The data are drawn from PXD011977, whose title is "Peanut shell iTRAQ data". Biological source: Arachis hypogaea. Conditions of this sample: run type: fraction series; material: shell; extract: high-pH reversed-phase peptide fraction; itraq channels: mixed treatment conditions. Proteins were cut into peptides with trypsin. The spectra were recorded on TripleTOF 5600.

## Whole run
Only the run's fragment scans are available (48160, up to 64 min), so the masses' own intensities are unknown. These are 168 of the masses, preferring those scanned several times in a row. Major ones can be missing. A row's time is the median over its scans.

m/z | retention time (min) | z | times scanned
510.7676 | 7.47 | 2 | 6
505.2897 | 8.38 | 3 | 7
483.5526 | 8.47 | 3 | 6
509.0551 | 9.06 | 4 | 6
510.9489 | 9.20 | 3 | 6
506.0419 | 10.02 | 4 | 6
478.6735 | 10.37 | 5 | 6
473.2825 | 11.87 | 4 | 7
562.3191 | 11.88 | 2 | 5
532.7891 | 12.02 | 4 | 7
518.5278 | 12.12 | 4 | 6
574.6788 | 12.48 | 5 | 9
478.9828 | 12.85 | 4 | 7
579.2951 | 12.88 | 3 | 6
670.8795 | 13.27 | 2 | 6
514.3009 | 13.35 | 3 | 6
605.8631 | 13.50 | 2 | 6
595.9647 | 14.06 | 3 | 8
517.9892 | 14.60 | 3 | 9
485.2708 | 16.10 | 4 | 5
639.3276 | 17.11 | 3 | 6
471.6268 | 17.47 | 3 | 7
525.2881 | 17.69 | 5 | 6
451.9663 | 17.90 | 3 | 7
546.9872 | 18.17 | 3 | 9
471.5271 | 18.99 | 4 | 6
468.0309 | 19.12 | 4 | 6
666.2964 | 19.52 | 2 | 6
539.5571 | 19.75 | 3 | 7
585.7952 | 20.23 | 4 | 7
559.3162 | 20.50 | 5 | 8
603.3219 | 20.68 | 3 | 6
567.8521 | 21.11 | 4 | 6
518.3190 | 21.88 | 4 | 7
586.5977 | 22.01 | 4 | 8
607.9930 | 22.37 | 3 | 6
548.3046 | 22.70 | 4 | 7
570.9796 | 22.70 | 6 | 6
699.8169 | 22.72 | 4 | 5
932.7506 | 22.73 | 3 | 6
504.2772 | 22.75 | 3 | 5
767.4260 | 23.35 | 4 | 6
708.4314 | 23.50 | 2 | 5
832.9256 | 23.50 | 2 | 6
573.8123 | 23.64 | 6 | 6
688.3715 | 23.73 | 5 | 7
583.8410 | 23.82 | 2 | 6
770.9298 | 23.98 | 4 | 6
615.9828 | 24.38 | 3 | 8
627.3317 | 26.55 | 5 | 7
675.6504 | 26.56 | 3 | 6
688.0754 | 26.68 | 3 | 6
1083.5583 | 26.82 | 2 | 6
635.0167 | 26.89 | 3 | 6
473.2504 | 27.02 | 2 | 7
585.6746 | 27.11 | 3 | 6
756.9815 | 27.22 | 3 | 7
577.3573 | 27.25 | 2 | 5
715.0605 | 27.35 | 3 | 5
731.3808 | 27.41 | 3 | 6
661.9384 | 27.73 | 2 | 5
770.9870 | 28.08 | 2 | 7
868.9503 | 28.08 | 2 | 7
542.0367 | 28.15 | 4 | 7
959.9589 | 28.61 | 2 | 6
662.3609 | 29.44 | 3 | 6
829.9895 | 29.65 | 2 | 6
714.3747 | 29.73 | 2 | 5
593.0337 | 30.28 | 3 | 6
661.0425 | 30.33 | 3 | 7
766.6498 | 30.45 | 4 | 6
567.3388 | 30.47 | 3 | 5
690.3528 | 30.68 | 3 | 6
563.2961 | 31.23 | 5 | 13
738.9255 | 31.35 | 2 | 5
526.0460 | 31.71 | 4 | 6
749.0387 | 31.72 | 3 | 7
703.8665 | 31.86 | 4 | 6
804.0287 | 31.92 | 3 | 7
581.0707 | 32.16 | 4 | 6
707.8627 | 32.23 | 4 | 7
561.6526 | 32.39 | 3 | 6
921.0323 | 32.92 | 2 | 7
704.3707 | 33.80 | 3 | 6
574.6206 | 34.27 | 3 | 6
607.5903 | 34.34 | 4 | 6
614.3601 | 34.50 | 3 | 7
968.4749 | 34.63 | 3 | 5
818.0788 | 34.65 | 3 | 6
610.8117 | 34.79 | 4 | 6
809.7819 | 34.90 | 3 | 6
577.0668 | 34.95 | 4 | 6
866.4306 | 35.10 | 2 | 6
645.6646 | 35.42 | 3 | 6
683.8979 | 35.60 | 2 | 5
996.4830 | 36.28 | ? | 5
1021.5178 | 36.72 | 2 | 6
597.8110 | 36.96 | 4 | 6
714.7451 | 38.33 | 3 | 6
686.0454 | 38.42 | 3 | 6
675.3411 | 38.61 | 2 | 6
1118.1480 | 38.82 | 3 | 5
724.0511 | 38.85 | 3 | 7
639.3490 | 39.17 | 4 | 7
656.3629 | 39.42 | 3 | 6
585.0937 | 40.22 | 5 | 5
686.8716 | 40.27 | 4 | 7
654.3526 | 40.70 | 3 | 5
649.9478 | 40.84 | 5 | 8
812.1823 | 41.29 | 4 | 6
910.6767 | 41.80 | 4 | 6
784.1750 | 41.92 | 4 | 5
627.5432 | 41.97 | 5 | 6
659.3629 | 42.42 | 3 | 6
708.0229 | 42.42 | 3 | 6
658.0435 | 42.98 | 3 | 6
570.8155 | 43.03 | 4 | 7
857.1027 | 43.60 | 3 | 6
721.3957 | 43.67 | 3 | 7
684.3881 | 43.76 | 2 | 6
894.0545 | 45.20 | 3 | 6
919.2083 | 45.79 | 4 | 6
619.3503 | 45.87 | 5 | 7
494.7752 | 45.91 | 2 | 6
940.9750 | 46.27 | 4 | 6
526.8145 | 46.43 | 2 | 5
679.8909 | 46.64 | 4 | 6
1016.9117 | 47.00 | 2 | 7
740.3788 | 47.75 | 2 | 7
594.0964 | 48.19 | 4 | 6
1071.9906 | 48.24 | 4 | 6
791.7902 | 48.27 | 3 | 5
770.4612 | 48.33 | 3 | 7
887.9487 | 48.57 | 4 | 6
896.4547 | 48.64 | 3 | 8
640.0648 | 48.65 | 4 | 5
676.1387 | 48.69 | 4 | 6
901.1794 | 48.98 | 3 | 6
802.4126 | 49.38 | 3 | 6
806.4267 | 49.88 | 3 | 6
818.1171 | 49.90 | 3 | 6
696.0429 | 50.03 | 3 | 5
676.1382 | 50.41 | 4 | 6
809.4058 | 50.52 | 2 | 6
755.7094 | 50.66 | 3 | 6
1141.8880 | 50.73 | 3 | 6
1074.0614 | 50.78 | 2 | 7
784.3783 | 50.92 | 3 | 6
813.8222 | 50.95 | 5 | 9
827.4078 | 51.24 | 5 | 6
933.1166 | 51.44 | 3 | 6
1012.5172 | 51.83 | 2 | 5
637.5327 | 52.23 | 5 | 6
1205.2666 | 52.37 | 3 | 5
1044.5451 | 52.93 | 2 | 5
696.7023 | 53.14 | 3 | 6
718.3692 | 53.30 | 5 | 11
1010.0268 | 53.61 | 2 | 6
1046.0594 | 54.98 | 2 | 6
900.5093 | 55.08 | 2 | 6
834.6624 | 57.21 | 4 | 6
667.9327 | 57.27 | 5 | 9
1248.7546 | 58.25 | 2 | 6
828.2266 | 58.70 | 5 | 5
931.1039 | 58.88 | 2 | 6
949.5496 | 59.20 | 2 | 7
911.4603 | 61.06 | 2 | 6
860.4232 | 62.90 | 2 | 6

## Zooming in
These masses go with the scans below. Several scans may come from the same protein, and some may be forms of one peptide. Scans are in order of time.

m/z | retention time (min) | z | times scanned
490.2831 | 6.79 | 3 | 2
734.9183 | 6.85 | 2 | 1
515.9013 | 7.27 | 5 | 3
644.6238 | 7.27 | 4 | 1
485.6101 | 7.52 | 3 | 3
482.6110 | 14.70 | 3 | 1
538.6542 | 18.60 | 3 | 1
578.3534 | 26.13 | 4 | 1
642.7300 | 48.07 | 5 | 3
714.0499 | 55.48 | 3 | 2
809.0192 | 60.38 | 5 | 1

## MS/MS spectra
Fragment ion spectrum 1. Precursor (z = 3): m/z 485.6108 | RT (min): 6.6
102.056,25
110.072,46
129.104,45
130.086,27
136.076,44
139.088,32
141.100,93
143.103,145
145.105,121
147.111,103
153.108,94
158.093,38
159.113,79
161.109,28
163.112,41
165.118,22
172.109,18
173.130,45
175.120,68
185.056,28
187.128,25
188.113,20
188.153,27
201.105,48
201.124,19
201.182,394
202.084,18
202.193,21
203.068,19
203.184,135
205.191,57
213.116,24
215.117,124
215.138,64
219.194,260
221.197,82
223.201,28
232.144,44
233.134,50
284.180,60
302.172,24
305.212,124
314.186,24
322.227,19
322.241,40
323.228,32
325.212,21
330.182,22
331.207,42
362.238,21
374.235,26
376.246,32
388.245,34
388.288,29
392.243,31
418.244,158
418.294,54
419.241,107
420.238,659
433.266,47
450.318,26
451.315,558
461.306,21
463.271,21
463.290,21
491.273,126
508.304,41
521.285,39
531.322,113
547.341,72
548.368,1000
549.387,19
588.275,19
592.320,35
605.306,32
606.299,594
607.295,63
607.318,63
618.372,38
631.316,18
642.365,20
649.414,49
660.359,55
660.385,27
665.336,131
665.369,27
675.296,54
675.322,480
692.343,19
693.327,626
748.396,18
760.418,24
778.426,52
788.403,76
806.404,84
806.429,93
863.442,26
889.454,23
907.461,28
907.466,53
Annotation:
451.315  y1
548.368  y2
649.414  y3
325.212  y3^2
420.238  b1
491.273  b2
606.299  b3
693.327  b4
907.466  b6
675.322  b4-H2O
788.403  b5-H2O
889.454  b6-H2O
392.243  a1
665.336  a4
201.124  internal SI
215.138  internal IT
302.172  internal SIT
305.212  intact tag
Best match: [+304.2054]-DADSITPK[+304.2054] (confidence 0.95)

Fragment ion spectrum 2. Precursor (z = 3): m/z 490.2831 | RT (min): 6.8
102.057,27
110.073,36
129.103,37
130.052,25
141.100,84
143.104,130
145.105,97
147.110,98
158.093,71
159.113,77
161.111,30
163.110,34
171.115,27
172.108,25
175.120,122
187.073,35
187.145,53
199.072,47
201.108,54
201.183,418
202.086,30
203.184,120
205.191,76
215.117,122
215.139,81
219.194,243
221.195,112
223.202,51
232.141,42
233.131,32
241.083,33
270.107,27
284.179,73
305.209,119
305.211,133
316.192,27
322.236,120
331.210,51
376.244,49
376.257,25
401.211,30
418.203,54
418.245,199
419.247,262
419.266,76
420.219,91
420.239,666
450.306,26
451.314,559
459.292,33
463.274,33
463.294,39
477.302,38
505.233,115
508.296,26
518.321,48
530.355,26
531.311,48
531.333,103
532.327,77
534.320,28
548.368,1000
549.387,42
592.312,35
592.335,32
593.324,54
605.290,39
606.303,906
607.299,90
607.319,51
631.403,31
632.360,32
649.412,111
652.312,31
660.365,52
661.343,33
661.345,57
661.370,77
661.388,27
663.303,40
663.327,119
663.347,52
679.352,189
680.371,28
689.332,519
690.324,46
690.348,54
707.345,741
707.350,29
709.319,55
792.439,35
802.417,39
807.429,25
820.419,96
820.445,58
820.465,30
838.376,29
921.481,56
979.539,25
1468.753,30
Annotation:
451.314  y1
548.368  y2
649.412  y3
420.239  b1
606.303  b3
707.350  b4
820.445  b5
921.481  b6
631.403  y3-H2O
689.332  b4-H2O
802.417  b5-H2O
463.274  a2
679.352  a4
792.439  a5
305.211  intact tag
Best match: [+304.2054]-DADTITPK[+304.2054] (confidence 0.98)

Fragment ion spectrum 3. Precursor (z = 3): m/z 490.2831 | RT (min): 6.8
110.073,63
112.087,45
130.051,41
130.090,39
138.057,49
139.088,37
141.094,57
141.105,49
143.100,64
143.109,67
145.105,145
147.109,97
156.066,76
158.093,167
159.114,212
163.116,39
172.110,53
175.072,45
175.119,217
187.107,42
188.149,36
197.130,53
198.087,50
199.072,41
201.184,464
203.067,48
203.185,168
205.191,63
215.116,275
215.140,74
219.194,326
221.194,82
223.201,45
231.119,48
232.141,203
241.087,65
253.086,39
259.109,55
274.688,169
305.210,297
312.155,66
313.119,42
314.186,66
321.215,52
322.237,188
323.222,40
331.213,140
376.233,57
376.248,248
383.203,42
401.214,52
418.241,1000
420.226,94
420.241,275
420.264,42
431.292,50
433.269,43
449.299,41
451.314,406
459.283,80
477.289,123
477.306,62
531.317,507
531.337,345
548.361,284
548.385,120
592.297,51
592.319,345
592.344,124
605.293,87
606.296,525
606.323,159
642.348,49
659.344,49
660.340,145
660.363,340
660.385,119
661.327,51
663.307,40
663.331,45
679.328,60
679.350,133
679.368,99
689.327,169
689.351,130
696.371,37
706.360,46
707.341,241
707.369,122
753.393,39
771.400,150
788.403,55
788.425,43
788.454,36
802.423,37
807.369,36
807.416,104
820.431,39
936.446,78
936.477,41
The same precursor as scan 2 and at about the same time. Shared peaks include that scan's b1, b3, b4, b5, y1 and y2.
Annotation:
451.314  y1
548.361  y2
274.688  y2^2
420.241  b1
606.296  b3
707.341  b4
820.431  b5
531.337  y2-NH3
689.351  b4-H2O
802.423  b5-H2O
679.350  a4
305.210  intact tag
Best match: [+304.2054]-DADTITPK[+304.2054] (confidence 0.99)

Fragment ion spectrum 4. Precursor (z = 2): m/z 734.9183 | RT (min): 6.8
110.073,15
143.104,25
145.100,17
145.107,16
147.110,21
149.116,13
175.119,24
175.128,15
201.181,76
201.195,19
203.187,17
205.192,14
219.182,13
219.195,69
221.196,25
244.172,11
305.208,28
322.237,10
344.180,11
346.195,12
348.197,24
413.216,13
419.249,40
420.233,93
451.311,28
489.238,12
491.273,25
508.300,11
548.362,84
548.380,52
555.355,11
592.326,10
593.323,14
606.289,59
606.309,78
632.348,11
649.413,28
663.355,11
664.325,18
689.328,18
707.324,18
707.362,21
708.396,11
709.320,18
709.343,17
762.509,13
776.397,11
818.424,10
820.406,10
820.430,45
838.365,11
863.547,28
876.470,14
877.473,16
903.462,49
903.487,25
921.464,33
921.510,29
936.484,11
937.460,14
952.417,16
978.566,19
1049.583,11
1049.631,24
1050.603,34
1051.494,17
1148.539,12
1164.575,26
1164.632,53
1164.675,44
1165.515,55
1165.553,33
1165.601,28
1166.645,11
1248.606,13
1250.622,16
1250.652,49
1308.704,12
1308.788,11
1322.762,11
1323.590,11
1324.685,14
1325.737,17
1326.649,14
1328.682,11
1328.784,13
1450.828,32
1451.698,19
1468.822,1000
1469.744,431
Same neutral mass as scan 2, in a different charge state and at about the same time. Shared peaks include scan 2's b1, b3, b4, b5, b6, y1, y2 and y3.
Annotation:
451.311  y1
548.362  y2
649.413  y3
762.509  y4
863.547  y5
978.566  y6
1049.631  y7
420.233  b1
491.273  b2
606.309  b3
707.362  b4
820.430  b5
921.464  b6
689.328  b4-H2O
903.462  b6-H2O
305.208  intact tag
Best match: [+304.2054]-DADTITPK[+304.2054] (confidence 0.99)

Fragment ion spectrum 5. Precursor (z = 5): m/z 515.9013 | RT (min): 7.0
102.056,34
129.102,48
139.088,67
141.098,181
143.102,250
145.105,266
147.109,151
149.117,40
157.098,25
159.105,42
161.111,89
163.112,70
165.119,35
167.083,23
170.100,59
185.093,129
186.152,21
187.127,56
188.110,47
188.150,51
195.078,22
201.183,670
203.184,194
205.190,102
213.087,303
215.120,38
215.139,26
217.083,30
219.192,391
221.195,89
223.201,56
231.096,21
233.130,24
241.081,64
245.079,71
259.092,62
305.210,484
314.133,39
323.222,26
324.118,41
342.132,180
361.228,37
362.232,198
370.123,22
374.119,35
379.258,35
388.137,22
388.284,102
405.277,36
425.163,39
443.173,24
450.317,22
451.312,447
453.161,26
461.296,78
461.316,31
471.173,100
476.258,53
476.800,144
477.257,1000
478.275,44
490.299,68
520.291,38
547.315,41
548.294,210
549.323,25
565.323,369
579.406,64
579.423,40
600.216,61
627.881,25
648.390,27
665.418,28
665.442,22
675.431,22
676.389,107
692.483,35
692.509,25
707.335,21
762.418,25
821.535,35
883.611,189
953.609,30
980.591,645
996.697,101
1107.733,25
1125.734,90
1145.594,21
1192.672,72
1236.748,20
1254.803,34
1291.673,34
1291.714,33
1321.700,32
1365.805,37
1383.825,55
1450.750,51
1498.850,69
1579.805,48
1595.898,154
Annotation:
451.312  y1
883.611  y2
996.697  y3
1125.734  y4
1383.825  y6
1498.850  y7
1595.898  y8
362.232  b1
477.257  b2
548.294  b3
980.591  b4
1192.672  b6
1321.700  b7
1450.750  b8
1579.805  b9
1107.733  y4-H2O
1365.805  y6-H2O
374.119  internal DEE
675.431  internal ELK[+304.2054]
305.210  intact tag
Best match: [+304.2054]-GDAK[+304.2054]PDEEELK[+304.2054]K[+304.2054] (confidence 0.99)

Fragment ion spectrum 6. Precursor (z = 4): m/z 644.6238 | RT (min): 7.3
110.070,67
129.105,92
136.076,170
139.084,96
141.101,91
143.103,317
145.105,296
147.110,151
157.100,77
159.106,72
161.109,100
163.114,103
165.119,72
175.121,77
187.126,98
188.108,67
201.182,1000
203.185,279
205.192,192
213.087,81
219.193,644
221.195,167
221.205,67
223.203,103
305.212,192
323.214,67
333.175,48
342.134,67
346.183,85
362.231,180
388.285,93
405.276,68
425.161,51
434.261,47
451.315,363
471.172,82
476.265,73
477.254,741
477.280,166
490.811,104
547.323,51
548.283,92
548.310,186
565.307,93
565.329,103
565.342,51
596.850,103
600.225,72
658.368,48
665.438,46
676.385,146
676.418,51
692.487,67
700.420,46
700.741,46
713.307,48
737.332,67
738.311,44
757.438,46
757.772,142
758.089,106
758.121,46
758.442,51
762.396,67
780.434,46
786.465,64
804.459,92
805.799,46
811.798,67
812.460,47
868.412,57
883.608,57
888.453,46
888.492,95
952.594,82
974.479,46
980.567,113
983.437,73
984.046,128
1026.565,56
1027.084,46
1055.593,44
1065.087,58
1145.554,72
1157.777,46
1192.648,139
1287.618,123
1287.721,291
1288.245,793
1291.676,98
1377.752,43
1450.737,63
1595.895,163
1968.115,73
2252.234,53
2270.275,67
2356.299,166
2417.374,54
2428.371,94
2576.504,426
The same neutral mass as scan 5, at another charge and at about the same time. Shared peaks include scan 5's b1, b2, b3, b6, b8, y1, y2 and y8.
Annotation:
451.315  y1
883.608  y2
1595.895  y8
700.420  y10^3
362.231  b1
477.254  b2
548.283  b3
490.811  b4^2
1192.648  b6
596.850  b6^2
1450.737  b8
1288.245  prec^2
305.212  intact tag
Best match: [+304.2054]-GDAK[+304.2054]PDEEELK[+304.2054]K[+304.2054] (confidence 0.90)

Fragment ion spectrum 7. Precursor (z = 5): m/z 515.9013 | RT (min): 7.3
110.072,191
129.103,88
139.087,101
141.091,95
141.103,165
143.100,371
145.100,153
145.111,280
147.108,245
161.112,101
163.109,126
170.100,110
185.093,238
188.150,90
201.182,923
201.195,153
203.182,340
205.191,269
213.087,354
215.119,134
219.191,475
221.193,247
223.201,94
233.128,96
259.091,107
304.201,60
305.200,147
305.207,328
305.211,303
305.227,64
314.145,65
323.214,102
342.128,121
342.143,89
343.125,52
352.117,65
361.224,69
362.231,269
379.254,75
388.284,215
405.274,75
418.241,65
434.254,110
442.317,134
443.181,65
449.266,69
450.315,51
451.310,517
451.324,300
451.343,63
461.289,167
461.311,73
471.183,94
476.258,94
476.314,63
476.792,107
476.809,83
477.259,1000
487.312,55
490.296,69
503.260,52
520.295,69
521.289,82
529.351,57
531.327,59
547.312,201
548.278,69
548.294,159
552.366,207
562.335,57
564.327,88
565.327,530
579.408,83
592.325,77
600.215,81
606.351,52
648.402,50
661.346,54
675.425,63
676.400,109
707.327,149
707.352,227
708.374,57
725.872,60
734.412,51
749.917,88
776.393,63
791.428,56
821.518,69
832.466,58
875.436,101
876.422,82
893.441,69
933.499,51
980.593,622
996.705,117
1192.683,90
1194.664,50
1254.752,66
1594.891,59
The same precursor as scan 5 and at about the same time. Recurring here: that scan's b1, b2, b3, b4, b6, y1 and y3.
Annotation:
451.324  y1
442.317  y2^2
996.705  y3
362.231  b1
477.259  b2
548.294  b3
980.593  b4
1192.683  b6
725.872  b8^2
449.266  a2
520.295  a3
305.211  intact tag
Best match: [+304.2054]-GDAK[+304.2054]PDEEELK[+304.2054]K[+304.2054] (confidence 0.99)

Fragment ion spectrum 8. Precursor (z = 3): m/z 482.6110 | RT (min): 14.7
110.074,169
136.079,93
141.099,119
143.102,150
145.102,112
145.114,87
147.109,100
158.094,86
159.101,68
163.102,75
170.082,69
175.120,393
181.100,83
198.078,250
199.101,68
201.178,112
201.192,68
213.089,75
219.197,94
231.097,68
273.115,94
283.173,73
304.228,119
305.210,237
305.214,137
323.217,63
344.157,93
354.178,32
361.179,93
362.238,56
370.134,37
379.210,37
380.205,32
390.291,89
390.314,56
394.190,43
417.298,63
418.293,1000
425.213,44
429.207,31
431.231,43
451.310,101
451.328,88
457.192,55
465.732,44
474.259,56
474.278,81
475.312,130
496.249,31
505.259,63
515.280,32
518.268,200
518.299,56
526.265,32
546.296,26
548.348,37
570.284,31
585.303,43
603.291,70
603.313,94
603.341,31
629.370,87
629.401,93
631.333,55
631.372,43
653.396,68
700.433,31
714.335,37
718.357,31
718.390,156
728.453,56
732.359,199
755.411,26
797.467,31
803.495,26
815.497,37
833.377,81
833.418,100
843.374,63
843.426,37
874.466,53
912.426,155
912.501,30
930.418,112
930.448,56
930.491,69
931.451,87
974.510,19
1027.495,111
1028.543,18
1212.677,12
Annotation:
175.120  y1
431.231  y4
518.268  y5
718.390  y7
874.466  y9
1028.543  y11
418.293  b1
475.312  b2
629.401  b4
728.453  b5
815.497  b6
158.094  y1-NH3
797.467  b6-H2O
344.157  internal SANA
305.210  intact tag
Best match: [+304.2054]-IGPGVSISANAR (confidence 0.99)

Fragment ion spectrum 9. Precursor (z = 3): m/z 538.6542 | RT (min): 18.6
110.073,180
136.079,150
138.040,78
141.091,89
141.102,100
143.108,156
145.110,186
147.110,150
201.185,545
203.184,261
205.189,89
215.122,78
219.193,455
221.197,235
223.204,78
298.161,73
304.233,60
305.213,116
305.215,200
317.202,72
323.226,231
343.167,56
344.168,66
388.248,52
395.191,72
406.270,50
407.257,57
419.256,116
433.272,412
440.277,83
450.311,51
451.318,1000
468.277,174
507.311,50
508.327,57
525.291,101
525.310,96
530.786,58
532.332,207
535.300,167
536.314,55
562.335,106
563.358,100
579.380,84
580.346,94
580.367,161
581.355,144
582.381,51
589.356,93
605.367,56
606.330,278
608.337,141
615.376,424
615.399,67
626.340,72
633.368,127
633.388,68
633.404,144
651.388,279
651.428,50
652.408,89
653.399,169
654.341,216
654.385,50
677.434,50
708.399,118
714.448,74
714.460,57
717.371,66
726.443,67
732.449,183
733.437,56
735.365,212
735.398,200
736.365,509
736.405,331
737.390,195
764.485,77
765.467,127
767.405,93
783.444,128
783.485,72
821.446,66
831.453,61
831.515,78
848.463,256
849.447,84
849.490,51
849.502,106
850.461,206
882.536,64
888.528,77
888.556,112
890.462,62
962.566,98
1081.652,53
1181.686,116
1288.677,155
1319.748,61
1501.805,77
Annotation:
451.318  y1
579.380  y2
726.443  y3
882.536  y5
433.272  b1
532.332  b2
633.388  b3
732.449  b4
831.515  b5
888.556  b6
615.376  b3-H2O
714.448  b4-H2O
305.213  intact tag
Best match: [+304.2054]-QVTVVGFQK[+304.2054] (confidence 0.90)

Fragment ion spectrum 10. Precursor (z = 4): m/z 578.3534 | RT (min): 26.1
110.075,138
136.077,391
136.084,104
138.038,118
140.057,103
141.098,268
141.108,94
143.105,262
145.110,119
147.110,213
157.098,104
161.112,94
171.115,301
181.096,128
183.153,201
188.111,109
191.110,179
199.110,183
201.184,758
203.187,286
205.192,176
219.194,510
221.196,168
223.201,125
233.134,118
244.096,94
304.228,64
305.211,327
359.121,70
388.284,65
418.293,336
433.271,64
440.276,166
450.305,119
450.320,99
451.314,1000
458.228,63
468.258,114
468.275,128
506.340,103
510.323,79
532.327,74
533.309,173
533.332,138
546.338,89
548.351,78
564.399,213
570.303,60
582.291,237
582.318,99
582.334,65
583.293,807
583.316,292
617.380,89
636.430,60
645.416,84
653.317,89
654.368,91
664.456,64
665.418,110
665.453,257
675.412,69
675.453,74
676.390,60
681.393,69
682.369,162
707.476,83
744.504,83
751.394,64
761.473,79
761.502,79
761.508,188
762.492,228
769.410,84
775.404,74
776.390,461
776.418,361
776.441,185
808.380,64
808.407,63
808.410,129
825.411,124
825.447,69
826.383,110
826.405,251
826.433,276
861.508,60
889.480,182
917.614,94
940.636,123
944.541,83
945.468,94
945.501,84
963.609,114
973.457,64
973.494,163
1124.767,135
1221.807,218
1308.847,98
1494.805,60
Annotation:
451.314  y1
940.636  y3
506.340  y4^2
1124.767  y5
1221.807  y6
1308.847  y7
418.293  b1
533.332  b2
776.418  b4
889.480  b5
305.211  intact tag
Best match: [+304.2054]-LDQDILSPLAGK[+304.2054]K[+304.2054] (confidence 0.99)

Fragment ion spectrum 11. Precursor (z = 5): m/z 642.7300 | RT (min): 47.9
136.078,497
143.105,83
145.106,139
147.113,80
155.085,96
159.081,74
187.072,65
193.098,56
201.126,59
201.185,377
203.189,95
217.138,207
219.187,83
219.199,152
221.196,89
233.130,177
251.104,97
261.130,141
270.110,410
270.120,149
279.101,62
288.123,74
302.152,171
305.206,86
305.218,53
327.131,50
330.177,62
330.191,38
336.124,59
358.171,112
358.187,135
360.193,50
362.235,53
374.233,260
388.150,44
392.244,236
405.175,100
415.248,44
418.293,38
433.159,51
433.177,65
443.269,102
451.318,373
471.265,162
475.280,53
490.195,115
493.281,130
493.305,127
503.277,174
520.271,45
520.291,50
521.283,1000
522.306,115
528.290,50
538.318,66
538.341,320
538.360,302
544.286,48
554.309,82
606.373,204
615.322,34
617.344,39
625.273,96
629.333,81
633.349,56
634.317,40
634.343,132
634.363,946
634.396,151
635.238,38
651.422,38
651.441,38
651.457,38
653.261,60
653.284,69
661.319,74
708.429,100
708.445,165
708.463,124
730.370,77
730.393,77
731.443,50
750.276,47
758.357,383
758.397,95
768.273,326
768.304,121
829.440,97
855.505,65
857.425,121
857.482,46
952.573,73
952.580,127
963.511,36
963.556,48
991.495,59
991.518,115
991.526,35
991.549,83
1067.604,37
Annotation:
451.318  y1
538.341  y2
651.441  y3
708.463  y4
952.580  y6
1067.604  y7
392.244  b1
521.283  b2
634.363  b3
991.549  b6
634.396  y3-NH3
503.277  b2-H2O
606.373  a3
270.110  internal PGD
302.152  internal PFG
490.195  internal PGDYG
629.333  internal PPYLTG
653.261  internal PGDYGY
661.319  internal PYLTGE
136.078  imm Y
Best match: [+304.2054]-SEIPPYLTGEVPGDYGYDPFGLSK[+304.2054] (confidence 0.90)

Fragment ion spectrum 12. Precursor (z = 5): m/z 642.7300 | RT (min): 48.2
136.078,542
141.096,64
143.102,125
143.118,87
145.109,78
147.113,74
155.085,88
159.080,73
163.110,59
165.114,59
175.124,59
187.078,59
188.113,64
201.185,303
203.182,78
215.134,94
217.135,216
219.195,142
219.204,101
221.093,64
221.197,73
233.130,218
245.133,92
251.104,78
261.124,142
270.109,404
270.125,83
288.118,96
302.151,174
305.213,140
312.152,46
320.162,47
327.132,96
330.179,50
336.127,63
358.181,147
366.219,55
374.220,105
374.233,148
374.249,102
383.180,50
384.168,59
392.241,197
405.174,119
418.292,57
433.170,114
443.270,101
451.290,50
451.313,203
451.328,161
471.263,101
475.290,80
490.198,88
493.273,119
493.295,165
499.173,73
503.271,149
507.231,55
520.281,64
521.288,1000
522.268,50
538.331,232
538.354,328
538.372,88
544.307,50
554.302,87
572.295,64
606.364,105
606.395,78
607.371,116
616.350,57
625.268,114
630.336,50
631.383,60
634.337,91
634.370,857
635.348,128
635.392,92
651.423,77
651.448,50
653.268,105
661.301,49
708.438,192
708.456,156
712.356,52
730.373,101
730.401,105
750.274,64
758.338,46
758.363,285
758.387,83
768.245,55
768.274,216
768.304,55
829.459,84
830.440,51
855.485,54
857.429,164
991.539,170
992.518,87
Same precursor as scan 11 and at about the same time. The peaks in common include that scan's b1, b2, b3, b6, y1, y2 and y4.
Annotation:
451.313  y1
538.354  y2
651.423  y3
708.456  y4
392.241  b1
521.288  b2
634.370  b3
991.539  b6
635.348  y9-H2O^2
503.271  b2-H2O
616.350  b3-H2O
493.295  a2
270.109  internal PGD
288.118  internal TGE
302.151  internal PFG
433.170  internal PGDY
471.263  internal IPPY
136.078  imm Y
305.213  intact tag
Best match: [+304.2054]-SEIPPYLTGEVPGDYGYDPFGLSK[+304.2054] (confidence 0.90)

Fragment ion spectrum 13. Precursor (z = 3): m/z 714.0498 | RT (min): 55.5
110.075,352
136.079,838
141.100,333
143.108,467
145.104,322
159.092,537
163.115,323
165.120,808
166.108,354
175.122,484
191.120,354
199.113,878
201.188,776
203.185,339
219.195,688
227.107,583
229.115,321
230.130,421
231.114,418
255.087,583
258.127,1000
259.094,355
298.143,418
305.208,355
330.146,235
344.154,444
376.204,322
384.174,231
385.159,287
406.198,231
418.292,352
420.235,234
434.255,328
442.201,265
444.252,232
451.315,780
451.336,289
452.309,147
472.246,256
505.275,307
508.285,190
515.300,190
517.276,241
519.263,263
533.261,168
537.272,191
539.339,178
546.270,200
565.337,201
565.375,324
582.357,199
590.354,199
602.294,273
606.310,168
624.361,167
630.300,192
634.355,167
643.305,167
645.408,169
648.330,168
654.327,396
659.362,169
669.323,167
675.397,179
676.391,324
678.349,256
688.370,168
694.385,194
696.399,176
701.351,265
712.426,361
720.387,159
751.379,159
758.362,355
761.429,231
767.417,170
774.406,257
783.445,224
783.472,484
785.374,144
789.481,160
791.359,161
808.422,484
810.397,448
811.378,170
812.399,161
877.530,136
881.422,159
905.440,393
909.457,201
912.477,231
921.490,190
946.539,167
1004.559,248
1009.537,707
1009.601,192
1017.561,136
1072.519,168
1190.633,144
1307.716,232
Annotation:
451.315  y1
712.426  y3
783.472  y4
505.275  y6^2
258.127  b2
630.300  b6
701.351  b7
758.362  b8
905.440  b9
230.130  a2
159.092  imm W
Best match: WAMLGAAGFIIPEAFNK[+304.2054] (confidence 0.99)

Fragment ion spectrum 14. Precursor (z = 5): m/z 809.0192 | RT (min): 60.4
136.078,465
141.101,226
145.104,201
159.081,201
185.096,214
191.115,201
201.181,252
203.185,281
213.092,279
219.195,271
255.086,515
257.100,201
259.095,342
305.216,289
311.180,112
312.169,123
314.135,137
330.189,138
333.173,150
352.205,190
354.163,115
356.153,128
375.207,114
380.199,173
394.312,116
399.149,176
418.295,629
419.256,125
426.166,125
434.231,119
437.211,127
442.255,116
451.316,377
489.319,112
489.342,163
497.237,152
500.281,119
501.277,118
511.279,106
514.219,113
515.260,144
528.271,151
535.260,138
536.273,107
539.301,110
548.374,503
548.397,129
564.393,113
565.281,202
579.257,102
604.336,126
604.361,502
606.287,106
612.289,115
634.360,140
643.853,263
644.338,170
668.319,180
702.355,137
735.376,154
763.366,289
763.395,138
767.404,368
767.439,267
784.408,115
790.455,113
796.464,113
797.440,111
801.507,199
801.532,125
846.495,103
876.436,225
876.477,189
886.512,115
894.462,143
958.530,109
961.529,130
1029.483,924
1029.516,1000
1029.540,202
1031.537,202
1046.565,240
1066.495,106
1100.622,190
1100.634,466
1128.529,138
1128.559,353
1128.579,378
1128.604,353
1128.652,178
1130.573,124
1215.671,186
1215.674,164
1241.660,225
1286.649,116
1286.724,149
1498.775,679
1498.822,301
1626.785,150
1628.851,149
Annotation:
451.316  y1
548.374  y2
801.532  y4
418.295  b1
489.342  b2
604.361  b3
767.439  b4
1029.516  b6
1128.579  b7
1241.660  b8
876.477  y14-H2O^2
1628.851  y30-H2O^2
399.149  internal APDD
426.166  internal DYF
136.078  imm Y
Best match: [+304.2054]-IADYFDVIAGTSTGGLIAAMLGAPDDNATNPRPK[+304.2054] (confidence 0.55); else [+304.2054]-IADYFDVIAGTSTGGLITAMLGAPDANANNPRPK[+304.2054] selected as M+1 (confidence 0.35)
The evidence is split between these peptides.

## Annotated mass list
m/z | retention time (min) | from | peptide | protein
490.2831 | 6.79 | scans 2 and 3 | [+304.2054]-DADTITPK[+304.2054] | Bet v I/Major latex protein domain-containing protein (A0A445AWT1)
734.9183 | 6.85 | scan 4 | [+304.2054]-DADTITPK[+304.2054] | Bet v I/Major latex protein domain-containing protein (A0A445AWT1)
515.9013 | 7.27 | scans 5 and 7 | [+304.2054]-GDAK[+304.2054]PDEEELK[+304.2054]K[+304.2054] | Bet v I/Major latex protein domain-containing protein (A0A445AWT1)
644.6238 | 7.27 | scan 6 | [+304.2054]-GDAK[+304.2054]PDEEELK[+304.2054]K[+304.2054] | Bet v I/Major latex protein domain-containing protein (A0A445AWT1)
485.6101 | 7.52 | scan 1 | [+304.2054]-DADSITPK[+304.2054] | Bet v I/Major latex protein domain-containing protein (A0A445AWT1)
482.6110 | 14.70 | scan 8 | [+304.2054]-IGPGVSISANAR | Uncharacterized protein (A0A445D0L3)
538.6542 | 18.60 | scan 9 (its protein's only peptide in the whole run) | [+304.2054]-QVTVVGFQK[+304.2054] | Flavin-containing monooxygenase (A0A445CXF2) (rests on one peptide)
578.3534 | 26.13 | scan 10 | [+304.2054]-LDQDILSPLAGK[+304.2054]K[+304.2054] | Uncharacterized protein (A0A445D0L3)
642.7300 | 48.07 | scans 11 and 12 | [+304.2054]-SEIPPYLTGEVPGDYGYDPFGLSK[+304.2054] | Chlorophyll a-b binding protein, chloroplastic (A0A444YY35)
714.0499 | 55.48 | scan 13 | WAMLGAAGFIIPEAFNK[+304.2054] | Chlorophyll a-b binding protein, chloroplastic (A0A444YY35)
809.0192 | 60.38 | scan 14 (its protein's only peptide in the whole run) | [+304.2054]-IADYFDVIAGTSTGGLIAAMLGAPDDNATNPRPK[+304.2054] (uncertain) | Patatin (A0A444WVS2), if the peptide is right (rests on one peptide)

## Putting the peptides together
- Scans 1, 2, 3, 4, 5, 6 and 7: 3 peptides of Bet v I/Major latex protein domain-containing protein (Ahy_B01g055598, A0A445AWT1). These scans cover residues 25-32, 123-134 and 151-158 of its 283 residues.
- Scans 8 and 10: 2 peptides of Uncharacterized protein (Ahy_A05g022374, A0A445D0L3). These scans cover residues 235-247 and 315-326 of its 398 residues.
- Scans 11, 12 and 13: 2 peptides of Chlorophyll a-b binding protein, chloroplastic (Ahy_B05g074170, A0A444YY35). These scans cover residues 120-143 and 161-177 of its 321 residues.